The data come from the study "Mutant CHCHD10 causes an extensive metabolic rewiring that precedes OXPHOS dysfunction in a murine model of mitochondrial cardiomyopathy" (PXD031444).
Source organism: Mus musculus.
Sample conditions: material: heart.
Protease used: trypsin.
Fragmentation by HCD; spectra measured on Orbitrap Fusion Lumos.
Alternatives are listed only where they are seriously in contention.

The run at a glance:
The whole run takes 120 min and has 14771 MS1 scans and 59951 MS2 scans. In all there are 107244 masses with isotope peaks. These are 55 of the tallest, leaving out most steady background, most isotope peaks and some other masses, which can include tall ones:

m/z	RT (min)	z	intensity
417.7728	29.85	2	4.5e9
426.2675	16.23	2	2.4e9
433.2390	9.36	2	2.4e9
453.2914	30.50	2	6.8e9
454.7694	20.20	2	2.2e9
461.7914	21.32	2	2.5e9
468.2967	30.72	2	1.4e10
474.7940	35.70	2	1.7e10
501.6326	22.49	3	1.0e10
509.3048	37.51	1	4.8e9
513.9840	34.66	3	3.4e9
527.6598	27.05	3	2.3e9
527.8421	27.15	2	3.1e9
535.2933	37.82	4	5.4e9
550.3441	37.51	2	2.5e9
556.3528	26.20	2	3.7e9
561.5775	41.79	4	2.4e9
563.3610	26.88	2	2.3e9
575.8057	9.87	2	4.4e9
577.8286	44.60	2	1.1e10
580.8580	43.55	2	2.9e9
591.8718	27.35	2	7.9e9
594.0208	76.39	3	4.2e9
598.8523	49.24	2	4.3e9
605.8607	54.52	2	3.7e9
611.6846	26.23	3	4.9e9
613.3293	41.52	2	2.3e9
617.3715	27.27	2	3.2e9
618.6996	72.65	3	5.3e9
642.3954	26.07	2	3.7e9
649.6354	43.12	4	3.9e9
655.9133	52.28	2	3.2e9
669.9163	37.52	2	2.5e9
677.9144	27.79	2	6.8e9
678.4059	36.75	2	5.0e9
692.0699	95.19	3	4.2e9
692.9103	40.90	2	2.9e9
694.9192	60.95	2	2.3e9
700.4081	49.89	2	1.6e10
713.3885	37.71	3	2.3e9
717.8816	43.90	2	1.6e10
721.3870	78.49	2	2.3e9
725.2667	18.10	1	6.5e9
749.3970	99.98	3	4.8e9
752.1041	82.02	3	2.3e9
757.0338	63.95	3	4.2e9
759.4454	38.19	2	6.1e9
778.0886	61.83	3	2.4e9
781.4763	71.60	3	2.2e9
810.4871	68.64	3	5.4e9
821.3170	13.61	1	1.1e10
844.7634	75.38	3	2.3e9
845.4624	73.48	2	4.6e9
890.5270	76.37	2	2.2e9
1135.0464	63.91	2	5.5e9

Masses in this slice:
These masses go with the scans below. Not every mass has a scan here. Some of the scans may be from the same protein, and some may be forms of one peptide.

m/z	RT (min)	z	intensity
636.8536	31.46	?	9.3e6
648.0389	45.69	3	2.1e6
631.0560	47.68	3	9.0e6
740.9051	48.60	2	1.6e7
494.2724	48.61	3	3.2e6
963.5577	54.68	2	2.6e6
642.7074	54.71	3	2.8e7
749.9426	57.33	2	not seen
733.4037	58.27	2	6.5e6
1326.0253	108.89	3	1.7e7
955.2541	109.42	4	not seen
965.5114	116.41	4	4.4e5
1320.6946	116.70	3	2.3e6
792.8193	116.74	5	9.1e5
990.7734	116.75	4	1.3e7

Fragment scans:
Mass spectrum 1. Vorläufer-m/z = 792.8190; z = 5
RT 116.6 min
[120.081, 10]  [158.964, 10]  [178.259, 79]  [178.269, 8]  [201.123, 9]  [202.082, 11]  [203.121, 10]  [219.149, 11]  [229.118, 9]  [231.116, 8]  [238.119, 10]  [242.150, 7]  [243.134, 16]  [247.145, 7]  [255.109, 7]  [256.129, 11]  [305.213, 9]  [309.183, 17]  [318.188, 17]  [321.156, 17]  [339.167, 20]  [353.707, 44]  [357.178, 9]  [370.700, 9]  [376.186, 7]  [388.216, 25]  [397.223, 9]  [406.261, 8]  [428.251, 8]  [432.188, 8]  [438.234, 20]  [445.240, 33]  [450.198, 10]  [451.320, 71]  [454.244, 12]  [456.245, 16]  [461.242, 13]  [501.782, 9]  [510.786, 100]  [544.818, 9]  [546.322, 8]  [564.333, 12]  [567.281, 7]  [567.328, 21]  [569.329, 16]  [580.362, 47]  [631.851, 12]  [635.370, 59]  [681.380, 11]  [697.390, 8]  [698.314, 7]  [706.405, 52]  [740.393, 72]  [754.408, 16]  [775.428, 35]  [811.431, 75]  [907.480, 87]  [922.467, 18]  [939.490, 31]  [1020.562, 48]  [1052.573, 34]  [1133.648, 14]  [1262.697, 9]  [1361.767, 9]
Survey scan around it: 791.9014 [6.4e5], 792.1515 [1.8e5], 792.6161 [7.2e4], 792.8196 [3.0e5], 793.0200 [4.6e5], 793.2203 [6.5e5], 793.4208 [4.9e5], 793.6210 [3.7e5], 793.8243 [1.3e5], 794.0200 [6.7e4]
What each peak is:
- y1 +K(+304.21), 451.320
- y2 +E, 580.362
- y3 +C(+57.02), 740.393
- y3++, 370.700
- y4 +A, 811.431
- y5 +Q, 939.490
- y6 +L, 1052.573
- y11++, 754.408
- b1 +(+304.21)-T, 406.261
- b3 +GT, 564.333
- b4 +A, 635.370
- b5 +A, 706.405
- b7 +SN, 907.480
- b8 +L, 1020.562
- b9 +I, 1133.648
- b10 +E, 1262.697
- b11 +V, 1361.767
- y5-NH3, 922.467
- y5-H2O++, 461.242
- b3-H2O, 546.322
- b6-H2O, 775.428
- int(TV), 201.123
- int(SN), 202.082
- int(VM-CO), 203.121
- int(VF-CO), 219.149
- int(EV), 229.118
- int(VM), 231.116
- int(PGT-H2O), 238.119
- int(LQ), 242.150
- int(IE), 243.134
- int(VF), 247.145
- int(PGT), 256.129
- int(PGTT), 357.178
- int(EVF), 376.186
- int(SNLI), 428.251
- int(PGTTV), 456.245
- int(PGTTVL), 569.329
- immonium F, 120.081
- tag ion, 305.213
Interpretation: (+304.21)-TGTAASNLIEVFVDGQSVMVEPGTTVLQAC(+57.02)EK(+304.21), probability 0.99

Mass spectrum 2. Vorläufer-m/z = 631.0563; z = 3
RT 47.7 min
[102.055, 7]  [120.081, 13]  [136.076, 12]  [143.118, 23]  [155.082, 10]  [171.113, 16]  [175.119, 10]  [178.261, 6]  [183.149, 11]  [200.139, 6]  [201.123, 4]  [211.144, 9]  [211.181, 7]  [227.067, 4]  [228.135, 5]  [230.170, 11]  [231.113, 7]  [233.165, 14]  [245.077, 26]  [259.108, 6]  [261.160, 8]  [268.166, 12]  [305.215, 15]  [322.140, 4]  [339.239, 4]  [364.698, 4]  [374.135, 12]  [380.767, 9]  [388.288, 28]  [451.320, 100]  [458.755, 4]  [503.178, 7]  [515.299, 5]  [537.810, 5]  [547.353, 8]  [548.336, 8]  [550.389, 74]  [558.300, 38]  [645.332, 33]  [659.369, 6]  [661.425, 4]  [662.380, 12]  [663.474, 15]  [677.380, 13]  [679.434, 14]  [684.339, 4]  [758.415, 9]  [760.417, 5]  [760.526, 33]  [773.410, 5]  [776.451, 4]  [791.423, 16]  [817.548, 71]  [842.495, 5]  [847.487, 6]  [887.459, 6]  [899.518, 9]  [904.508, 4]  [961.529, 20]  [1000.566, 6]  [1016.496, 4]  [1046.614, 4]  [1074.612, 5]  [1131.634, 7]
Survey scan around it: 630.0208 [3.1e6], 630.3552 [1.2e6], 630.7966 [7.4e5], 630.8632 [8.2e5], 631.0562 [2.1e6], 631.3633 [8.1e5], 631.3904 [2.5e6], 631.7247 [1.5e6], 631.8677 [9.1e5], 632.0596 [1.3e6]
What each peak is:
- y1 +K(+304.21), 451.320
- y2 +V, 550.389
- y3 +L, 663.474
- y4 +P, 760.526
- y4++, 380.767
- y5 +G, 817.548
- b2 +AV, 171.113
- b5 +EDK(+304.21), 847.487
- b6 +N, 961.529
- b7 +I, 1074.612
- b7++, 537.810
- b8 +G, 1131.634
- b10-H2O++, 662.380
- a2, 143.118
- a7, 1046.614
- int(GP), 155.082
- int(PL-CO), 183.149
- int(NI-CO), 200.139
- int(PL), 211.144
- int(ED-H2O), 227.067
- int(NI), 228.135
- int(ED), 245.077
- int(IGP), 268.166
- int(K(+304.21)N), 547.353
- int(DK(+304.21)), 548.336
- int(EDK(+304.21)-H2O), 659.369
- int(EDK(+304.21)), 677.380
- int(VEDK(+304.21)), 776.451
- int(EDK(+304.21)N), 791.423
- immonium E, 102.055
- tag ion, 305.215
Interpretation: AVEDK(+304.21)NIGPLVK(+304.21), probability 0.99

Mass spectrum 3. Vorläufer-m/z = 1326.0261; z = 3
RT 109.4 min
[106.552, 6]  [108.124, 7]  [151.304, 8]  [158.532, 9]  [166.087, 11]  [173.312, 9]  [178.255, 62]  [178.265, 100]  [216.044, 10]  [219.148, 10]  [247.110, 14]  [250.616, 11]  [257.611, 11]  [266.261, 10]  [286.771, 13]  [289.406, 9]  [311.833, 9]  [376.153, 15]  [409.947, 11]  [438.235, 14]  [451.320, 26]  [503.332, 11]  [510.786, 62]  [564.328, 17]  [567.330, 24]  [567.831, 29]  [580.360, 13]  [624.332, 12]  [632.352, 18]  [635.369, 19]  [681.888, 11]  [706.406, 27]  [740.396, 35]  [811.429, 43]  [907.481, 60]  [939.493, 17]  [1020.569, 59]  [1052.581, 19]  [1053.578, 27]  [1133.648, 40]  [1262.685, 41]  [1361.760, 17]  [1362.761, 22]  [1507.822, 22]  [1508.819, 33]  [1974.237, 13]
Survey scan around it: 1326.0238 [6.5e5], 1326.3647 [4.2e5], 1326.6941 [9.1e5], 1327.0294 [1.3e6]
Compared with scan 1, the neutral mass is about 16.00 Da heavier. Shared peaks include that scan's b10, b11, y1, y2, y3, y4, y5 and y6.
What each peak is:
- y1 +K(+304.21), 451.320
- y2 +E, 580.360
- y3 +C(+57.02), 740.396
- y4 +A, 811.429
- y5 +Q, 939.493
- y6 +L, 1052.581
- y11, 1507.822
- b3 +(+304.21)-TGT, 564.328
- b4 +A, 635.369
- b5 +A, 706.406
- b7 +SN, 907.481
- b8 +L, 1020.569
- b9 +I, 1133.648
- b10 +E, 1262.685
- b11 +V, 1361.760
- b12 +F, 1508.819
- y7-H2O++, 567.330
- int(VM(+15.99)), 247.110
- int(M(+15.99)VE), 376.153
- y7-H2O++ isotope, 567.831
- b11 isotope, 1362.761
Interpretation: (+304.21)-TGTAASNLIEVFVDGQSVM(+15.99)VEPGTTVLQAC(+57.02)EK(+304.21), probability 0.90; or (+304.21)-TGTAASNLIEVFVDGQSVMVEP(+15.99)GTTVLQAC(+57.02)EK(+304.21), probability 0.05
Too few site-determining ions to place the modification firmly.

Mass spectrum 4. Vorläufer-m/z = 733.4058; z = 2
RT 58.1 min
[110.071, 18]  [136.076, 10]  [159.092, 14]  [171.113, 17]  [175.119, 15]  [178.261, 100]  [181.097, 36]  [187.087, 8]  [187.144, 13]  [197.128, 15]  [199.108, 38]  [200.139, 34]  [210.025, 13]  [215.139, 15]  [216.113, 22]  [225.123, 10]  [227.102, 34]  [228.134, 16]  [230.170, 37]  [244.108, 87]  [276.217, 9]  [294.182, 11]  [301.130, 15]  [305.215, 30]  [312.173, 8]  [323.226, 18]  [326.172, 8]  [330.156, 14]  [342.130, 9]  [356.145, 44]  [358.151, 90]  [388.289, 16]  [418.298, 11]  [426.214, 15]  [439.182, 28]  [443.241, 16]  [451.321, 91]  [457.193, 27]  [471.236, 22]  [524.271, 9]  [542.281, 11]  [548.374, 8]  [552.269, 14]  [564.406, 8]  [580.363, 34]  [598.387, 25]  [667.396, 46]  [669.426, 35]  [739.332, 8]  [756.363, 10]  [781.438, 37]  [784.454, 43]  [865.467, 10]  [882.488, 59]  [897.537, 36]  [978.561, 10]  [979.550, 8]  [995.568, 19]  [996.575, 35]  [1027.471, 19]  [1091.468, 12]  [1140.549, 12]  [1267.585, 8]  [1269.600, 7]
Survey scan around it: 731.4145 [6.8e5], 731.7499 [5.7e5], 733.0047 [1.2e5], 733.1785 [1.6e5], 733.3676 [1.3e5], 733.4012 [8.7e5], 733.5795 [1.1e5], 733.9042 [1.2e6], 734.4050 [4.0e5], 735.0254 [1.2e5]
What each peak is:
- y1 +K(+304.21), 451.321
- y2 +E, 580.363
- y3 +S, 667.396
- y4 +N, 781.438
- y5 +T, 882.488
- y6 +L, 995.568
- b2 +GW, 244.108
- b3 +N, 358.151
- b4 +I, 471.236
- y5-NH3, 865.467
- a2, 216.113
- a3, 330.156
- a4, 443.241
- immonium W, 159.092
- tag ion, 305.215
Interpretation: GWNILTNSEK(+304.21), probability 0.99

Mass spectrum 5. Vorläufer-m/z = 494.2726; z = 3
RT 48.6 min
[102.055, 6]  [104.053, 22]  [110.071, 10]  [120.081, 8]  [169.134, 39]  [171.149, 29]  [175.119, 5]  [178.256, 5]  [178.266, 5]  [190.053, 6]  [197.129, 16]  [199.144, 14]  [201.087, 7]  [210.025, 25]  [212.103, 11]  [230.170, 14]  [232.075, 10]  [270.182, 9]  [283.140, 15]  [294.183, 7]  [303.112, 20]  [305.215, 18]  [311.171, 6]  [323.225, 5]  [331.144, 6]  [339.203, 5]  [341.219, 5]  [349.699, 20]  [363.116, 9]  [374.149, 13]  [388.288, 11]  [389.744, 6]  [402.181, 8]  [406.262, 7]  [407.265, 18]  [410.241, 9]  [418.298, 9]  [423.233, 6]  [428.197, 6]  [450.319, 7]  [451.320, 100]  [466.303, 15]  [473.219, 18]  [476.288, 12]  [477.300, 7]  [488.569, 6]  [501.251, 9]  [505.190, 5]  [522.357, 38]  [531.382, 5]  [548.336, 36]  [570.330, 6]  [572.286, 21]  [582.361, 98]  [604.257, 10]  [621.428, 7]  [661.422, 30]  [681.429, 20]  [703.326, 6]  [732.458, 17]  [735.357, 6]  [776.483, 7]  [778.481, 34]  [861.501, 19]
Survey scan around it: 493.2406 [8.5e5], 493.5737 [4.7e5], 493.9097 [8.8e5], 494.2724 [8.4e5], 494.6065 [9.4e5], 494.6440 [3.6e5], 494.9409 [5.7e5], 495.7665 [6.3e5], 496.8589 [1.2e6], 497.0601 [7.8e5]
What each peak is:
- y1 +K(+304.21), 451.320
- y2 +M, 582.361
- y3 +V, 681.429
- y4 +P, 778.481
- y4++, 389.744
- b2 +VV, 199.144
- b3 +A, 270.182
- b4 +A, 341.219
- b5 +C(+57.02), 501.251
- b6 +A, 572.286
- b7 +M, 703.326
- a2, 171.149
- int(AAC(+57.02)), 303.112
- int(C(+57.02)AM), 363.116
- int(AAC(+57.02)A), 374.149
- int(VAAC(+57.02)), 402.181
- immonium M, 104.053
- tag ion, 305.215
Interpretation: VVAAC(+57.02)AMPVMK(+304.21), probability 0.99

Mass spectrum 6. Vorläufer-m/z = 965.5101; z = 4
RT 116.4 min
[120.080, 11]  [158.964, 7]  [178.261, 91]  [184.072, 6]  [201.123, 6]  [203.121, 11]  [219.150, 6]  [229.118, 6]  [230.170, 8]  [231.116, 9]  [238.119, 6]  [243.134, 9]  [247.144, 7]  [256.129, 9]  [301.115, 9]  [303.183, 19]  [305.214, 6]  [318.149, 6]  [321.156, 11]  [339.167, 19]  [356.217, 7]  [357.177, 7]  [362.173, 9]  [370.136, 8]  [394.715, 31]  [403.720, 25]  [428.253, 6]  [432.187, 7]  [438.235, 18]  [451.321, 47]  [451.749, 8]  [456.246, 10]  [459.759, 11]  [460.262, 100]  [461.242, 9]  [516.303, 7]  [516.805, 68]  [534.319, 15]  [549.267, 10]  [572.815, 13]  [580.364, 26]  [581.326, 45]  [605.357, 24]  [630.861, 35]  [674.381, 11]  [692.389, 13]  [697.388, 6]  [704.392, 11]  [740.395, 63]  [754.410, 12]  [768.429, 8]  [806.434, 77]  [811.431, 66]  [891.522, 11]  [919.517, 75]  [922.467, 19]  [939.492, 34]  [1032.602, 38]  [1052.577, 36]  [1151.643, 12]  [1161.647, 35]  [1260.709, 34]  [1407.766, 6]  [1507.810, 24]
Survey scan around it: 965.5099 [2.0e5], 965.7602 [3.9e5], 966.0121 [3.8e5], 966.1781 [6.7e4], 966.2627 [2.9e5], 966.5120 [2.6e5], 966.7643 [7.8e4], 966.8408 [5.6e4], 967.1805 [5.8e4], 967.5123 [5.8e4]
Compared with scan 1, the neutral mass is about 101.05 Da lighter. Recurring here: scan 1's y1, y2, y3, y4, y5, y6 and y11++. Shifted by that mass: that scan's b4 to 534.319 (b3 here), b5 to 605.357 (b4 here), b7 to 806.434 (b6 here), b8 to 919.517 (b7 here), b9 to 1032.602 (b8 here).
What each peak is:
- y1 +K(+304.21), 451.321
- y2 +E, 580.364
- y3 +C(+57.02), 740.395
- y4 +A, 811.431
- y5 +Q, 939.492
- y6 +L, 1052.577
- y7 +V, 1151.643
- y11, 1507.810
- y11++, 754.410
- b3 +(+304.21)-GTA, 534.319
- b4 +A, 605.357
- b5 +S, 692.389
- b6 +N, 806.434
- b7 +L, 919.517
- b8 +I, 1032.602
- b9 +E, 1161.647
- b10 +V, 1260.709
- y5-NH3, 922.467
- y5-H2O++, 461.242
- b5-H2O, 674.381
- a7, 891.522
- int(TV), 201.123
- int(VM-CO), 203.121
- int(VF-CO), 219.150
- int(EV), 229.118
- int(VM), 231.116
- int(PGT-H2O), 238.119
- int(IE), 243.134
- int(VF), 247.144
- int(PGT), 256.129
- int(DGQ), 301.115
- int(SVM), 318.149
- int(LIE), 356.217
- int(PGTT), 357.177
- int(FVD), 362.173
- int(SNLI), 428.253
- int(PGTTV), 456.246
- immonium F, 120.080
- tag ion, 305.214
Interpretation: (+304.21)-GTAASNLIEVFVDGQSVMVEPGTTVLQAC(+57.02)EK(+304.21), probability 0.99

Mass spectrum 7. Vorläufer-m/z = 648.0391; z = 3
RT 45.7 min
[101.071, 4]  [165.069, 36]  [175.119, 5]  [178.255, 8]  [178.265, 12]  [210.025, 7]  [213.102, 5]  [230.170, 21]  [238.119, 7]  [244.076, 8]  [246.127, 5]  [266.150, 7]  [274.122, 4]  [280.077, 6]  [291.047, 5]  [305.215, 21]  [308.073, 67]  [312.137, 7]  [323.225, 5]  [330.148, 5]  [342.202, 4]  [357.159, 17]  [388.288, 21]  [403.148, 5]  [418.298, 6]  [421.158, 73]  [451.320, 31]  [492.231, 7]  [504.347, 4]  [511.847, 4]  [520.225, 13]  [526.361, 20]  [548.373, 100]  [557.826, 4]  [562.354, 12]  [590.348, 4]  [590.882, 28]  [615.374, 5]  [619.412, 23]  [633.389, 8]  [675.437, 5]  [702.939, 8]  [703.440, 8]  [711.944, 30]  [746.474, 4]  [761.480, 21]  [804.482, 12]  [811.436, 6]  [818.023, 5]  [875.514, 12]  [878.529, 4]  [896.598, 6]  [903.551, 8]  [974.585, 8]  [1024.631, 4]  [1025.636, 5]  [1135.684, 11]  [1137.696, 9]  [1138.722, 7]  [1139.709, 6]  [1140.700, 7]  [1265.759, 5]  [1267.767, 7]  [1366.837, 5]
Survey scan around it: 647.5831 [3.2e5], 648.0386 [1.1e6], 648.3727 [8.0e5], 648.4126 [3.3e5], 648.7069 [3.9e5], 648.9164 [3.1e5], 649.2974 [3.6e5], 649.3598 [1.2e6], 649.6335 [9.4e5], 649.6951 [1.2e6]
What each peak is:
- y1 +K(+304.21), 451.320
- y2 +P, 548.373
- y3 +A, 619.412
- y4++ +K(+304.21), 526.361
- y5++ +E, 590.882
- y7++ +EI, 711.944
- y8++ +V, 761.480
- y9++ +L, 818.023
- b2 +M(+15.99)C(+57.02), 308.073
- b3 +L, 421.158
- b4 +V, 520.225
- y7-H2O++, 702.939
- b2-CH4SO, 244.076
- b3-CH4SO, 357.159
- b3-H2O, 403.148
- a2, 280.077
- a4, 492.231
- int(C(+57.02)L-CO), 246.127
- int(C(+57.02)L), 274.122
- int(LVE), 342.202
- int(K(+304.21)A), 504.347
- int(EK(+304.21)), 562.354
- int(EK(+304.21)A), 633.389
- int(IEK(+304.21)), 675.437
- int(IEK(+304.21)A), 746.474
- int(EIEK(+304.21)), 804.482
- tag ion, 305.215
- y7-H2O++ isotope, 703.440
Interpretation: M(+15.99)C(+57.02)LVEIEK(+304.21)APK(+304.21), probability 0.99

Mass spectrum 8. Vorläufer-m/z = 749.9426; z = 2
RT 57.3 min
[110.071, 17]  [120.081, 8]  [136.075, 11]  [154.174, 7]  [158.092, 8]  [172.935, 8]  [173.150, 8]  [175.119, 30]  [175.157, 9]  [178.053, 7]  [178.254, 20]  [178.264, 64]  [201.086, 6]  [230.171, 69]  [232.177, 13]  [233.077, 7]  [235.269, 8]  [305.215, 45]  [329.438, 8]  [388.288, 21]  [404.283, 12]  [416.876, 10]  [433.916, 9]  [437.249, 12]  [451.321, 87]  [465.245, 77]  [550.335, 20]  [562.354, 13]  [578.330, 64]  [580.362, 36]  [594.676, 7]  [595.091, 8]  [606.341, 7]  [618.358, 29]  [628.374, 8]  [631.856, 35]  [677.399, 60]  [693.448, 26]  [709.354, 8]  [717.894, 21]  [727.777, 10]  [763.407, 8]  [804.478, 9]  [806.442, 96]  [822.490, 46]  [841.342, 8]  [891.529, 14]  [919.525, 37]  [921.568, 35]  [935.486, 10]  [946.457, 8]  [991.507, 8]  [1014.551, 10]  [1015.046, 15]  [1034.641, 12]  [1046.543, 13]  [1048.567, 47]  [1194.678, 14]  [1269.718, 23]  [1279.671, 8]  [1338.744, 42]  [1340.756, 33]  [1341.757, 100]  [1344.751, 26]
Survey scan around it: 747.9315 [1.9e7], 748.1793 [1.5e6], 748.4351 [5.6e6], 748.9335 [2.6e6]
What each peak is:
- y1 +K(+304.21), 451.321
- y2 +E, 580.362
- y3 +I, 693.448
- y4 +E, 822.490
- y6 +LV, 1034.641
- b1 +(+304.21)-C(+57.02), 465.245
- b2 +L, 578.330
- b3 +V, 677.399
- b4 +E, 806.442
- b5 +I, 919.525
- b6 +E, 1048.567
- y2-H2O, 562.354
- y4-H2O, 804.478
- a1, 437.249
- a2, 550.335
- a5, 891.529
- tag ion, 305.215
Interpretation: (+304.21)-C(+57.02)LVEIEK(+304.21), probability 0.98

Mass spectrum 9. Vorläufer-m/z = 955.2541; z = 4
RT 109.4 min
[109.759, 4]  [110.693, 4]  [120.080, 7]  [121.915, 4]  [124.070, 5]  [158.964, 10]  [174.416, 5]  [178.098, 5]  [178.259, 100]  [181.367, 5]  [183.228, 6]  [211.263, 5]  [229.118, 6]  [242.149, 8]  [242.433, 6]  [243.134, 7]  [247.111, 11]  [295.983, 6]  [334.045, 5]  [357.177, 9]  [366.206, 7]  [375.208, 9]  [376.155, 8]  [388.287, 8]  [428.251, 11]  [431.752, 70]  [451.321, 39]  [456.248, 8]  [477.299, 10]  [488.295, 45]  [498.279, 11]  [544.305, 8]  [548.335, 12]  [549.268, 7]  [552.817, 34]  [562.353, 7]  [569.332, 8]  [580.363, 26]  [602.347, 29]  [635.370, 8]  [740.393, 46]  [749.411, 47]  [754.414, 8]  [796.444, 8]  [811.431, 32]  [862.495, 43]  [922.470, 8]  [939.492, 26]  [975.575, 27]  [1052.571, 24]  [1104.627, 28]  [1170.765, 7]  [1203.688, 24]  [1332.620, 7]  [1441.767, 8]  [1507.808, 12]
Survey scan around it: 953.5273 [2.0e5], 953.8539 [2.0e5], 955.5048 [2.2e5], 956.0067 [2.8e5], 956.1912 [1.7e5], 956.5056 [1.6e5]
Compared with scan 3, the neutral mass is about 158.07 Da lighter. Shared peaks include scan 3's y1, y2, y3, y4, y5, y6 and y11. Moved by the same mass: scan 3's b4 to 477.299 (b2 here), b5 to 548.335 (b3 here), b7 to 749.411 (b5 here), b8 to 862.495 (b6 here), b9 to 975.575 (b7 here).
What each peak is:
- y1 +K(+304.21), 451.321
- y2 +E, 580.363
- y3 +C(+57.02), 740.393
- y4 +A, 811.431
- y5 +Q, 939.492
- y6 +L, 1052.571
- y11, 1507.808
- y11++, 754.414
- b2 +(+304.21)-TA, 477.299
- b3 +A, 548.335
- b4 +S, 635.370
- b5 +N, 749.411
- b6 +L, 862.495
- b7 +I, 975.575
- b8 +E, 1104.627
- b9 +V, 1203.688
- y2-H2O, 562.353
- y5-NH3, 922.470
- int(EV), 229.118
- int(LQ), 242.149
- int(IE), 243.134
- int(VM(+15.99)), 247.111
- int(PGTT), 357.177
- int(M(+15.99)VE), 376.155
- int(SNLI), 428.251
- int(PGTTV), 456.248
- int(PGTTVL), 569.332
- immonium F, 120.080
Interpretation: (+304.21)-TAASNLIEVFVDGQSVM(+15.99)VEPGTTVLQAC(+57.02)EK(+304.21), probability 0.95

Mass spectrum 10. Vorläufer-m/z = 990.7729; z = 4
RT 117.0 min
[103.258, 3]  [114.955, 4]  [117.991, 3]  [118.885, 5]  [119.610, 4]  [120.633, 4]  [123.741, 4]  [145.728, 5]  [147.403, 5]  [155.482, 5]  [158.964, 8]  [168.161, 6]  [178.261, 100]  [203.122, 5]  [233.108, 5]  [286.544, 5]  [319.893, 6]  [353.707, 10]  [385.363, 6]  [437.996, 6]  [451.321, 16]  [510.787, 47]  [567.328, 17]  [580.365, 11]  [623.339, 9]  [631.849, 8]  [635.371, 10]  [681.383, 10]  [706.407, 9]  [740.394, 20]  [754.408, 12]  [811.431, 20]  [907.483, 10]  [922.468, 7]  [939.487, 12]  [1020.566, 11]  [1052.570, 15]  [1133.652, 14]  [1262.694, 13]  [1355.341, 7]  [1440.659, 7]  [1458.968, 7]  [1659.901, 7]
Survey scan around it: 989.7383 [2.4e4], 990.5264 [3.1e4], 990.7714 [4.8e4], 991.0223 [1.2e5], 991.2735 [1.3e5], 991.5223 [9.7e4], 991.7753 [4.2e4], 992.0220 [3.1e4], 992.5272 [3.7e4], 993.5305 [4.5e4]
Same neutral mass as scan 1, at another charge and at about the same time. Shared peaks include scan 1's b10, y1, y2, y3, y4, y5, y6 and y11++.
What each peak is:
- y1 +K(+304.21), 451.321
- y2 +E, 580.365
- y3 +C(+57.02), 740.394
- y4 +A, 811.431
- y5 +Q, 939.487
- y6 +L, 1052.570
- y11++, 754.408
- b4, 635.371
- b5 +A, 706.407
- b7 +SN, 907.483
- b8 +L, 1020.566
- b9 +I, 1133.652
- b10 +E, 1262.694
- y5-NH3, 922.468
Interpretation: (+304.21)-TGTAASNLIEVFVDGQSVMVEPGTTVLQAC(+57.02)EK(+304.21), probability 0.90

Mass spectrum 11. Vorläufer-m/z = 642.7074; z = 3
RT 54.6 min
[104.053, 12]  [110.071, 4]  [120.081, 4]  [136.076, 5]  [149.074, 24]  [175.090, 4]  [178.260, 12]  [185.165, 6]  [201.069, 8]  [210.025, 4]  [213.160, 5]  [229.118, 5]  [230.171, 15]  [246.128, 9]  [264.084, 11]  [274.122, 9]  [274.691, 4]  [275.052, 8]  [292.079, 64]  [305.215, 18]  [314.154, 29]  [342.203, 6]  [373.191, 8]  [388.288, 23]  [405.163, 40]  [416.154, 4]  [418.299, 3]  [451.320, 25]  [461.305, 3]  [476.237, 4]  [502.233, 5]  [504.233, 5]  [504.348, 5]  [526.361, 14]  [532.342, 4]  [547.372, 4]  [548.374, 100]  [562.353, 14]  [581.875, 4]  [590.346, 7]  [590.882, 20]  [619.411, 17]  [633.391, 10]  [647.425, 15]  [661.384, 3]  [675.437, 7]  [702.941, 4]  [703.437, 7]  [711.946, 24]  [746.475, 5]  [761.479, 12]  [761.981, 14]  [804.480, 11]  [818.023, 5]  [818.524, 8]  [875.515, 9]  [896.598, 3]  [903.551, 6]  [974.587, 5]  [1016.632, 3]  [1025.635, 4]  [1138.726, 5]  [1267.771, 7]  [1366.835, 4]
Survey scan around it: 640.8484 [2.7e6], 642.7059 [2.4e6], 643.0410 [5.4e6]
Relative to scan 7, this peptide measures about 16.00 Da lighter. Shared peaks include scan 7's y1, y2, y3, y4++, y5++, y7++, y8++ and y9++. Moved by the same mass: that scan's b2 to 292.079, b3 to 405.163, b4 to 504.233.
What each peak is:
- y1 +K(+304.21), 451.320
- y2 +P, 548.374
- y2++, 274.691
- y3 +A, 619.411
- y4++ +K(+304.21), 526.361
- y5++ +E, 590.882
- y6++ +I, 647.425
- y7++ +E, 711.946
- y8++ +V, 761.479
- y9++ +L, 818.023
- b2 +MC(+57.02), 292.079
- b3 +L, 405.163
- b4 +V, 504.233
- y5-H2O++, 581.875
- y7-H2O++, 702.941
- y7-NH3++, 703.437
- a2, 264.084
- a4, 476.237
- int(LV-CO), 185.165
- int(LV), 213.160
- int(VE), 229.118
- int(C(+57.02)L-CO), 246.128
- int(C(+57.02)L), 274.122
- int(LVE), 342.203
- int(C(+57.02)LV), 373.191
- int(C(+57.02)LVE), 502.233
- int(K(+304.21)A), 504.348
- int(EK(+304.21)), 562.353
- int(EK(+304.21)A), 633.391
- int(IEK(+304.21)), 675.437
- int(IEK(+304.21)A), 746.475
- int(EIEK(+304.21)), 804.480
- immonium M, 104.053
- tag ion, 305.215
- y8++ isotope, 761.981
- y9++ isotope, 818.524
Interpretation: MC(+57.02)LVEIEK(+304.21)APK(+304.21), probability 0.99

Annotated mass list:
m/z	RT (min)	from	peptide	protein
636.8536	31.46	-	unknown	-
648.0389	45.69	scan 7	M(+15.99)C(+57.02)LVEIEK(+304.21)APK(+304.21)	Ndufs1
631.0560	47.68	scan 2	AVEDK(+304.21)NIGPLVK(+304.21)	Ndufs1
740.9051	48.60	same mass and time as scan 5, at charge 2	VVAAC(+57.02)AMPVMK(+304.21)	Ndufs1
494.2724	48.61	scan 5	VVAAC(+57.02)AMPVMK(+304.21)	Ndufs1
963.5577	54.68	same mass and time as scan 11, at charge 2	MC(+57.02)LVEIEK(+304.21)APK(+304.21)	Ndufs1
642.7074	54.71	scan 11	MC(+57.02)LVEIEK(+304.21)APK(+304.21)	Ndufs1
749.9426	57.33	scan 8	(+304.21)-C(+57.02)LVEIEK(+304.21)	Ndufs1
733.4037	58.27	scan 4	GWNILTNSEK(+304.21)	Ndufs1
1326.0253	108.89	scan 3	(+304.21)-TGTAASNLIEVFVDGQSVM(+15.99)VEPGTTVLQAC(+57.02)EK(+304.21) (site uncertain)	Ndufs1
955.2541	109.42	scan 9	(+304.21)-TAASNLIEVFVDGQSVM(+15.99)VEPGTTVLQAC(+57.02)EK(+304.21)	Ndufs1
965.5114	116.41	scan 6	(+304.21)-GTAASNLIEVFVDGQSVMVEPGTTVLQAC(+57.02)EK(+304.21)	Ndufs1
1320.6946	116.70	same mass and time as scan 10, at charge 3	(+304.21)-TGTAASNLIEVFVDGQSVMVEPGTTVLQAC(+57.02)EK(+304.21)	Ndufs1
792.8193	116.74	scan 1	(+304.21)-TGTAASNLIEVFVDGQSVMVEPGTTVLQAC(+57.02)EK(+304.21)	Ndufs1
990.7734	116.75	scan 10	(+304.21)-TGTAASNLIEVFVDGQSVMVEPGTTVLQAC(+57.02)EK(+304.21)	Ndufs1

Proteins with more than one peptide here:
- Scans 1, 2, 3, 4, 5, 6, 7, 8, 9, 10 and 11: 8 peptides of NADH-ubiquinone oxidoreductase 75 kDa subunit, mitochondrial (Ndufs1, Q91VD9). These scans cover residues 24-55, 77-108 and 159-170 of its 727 residues.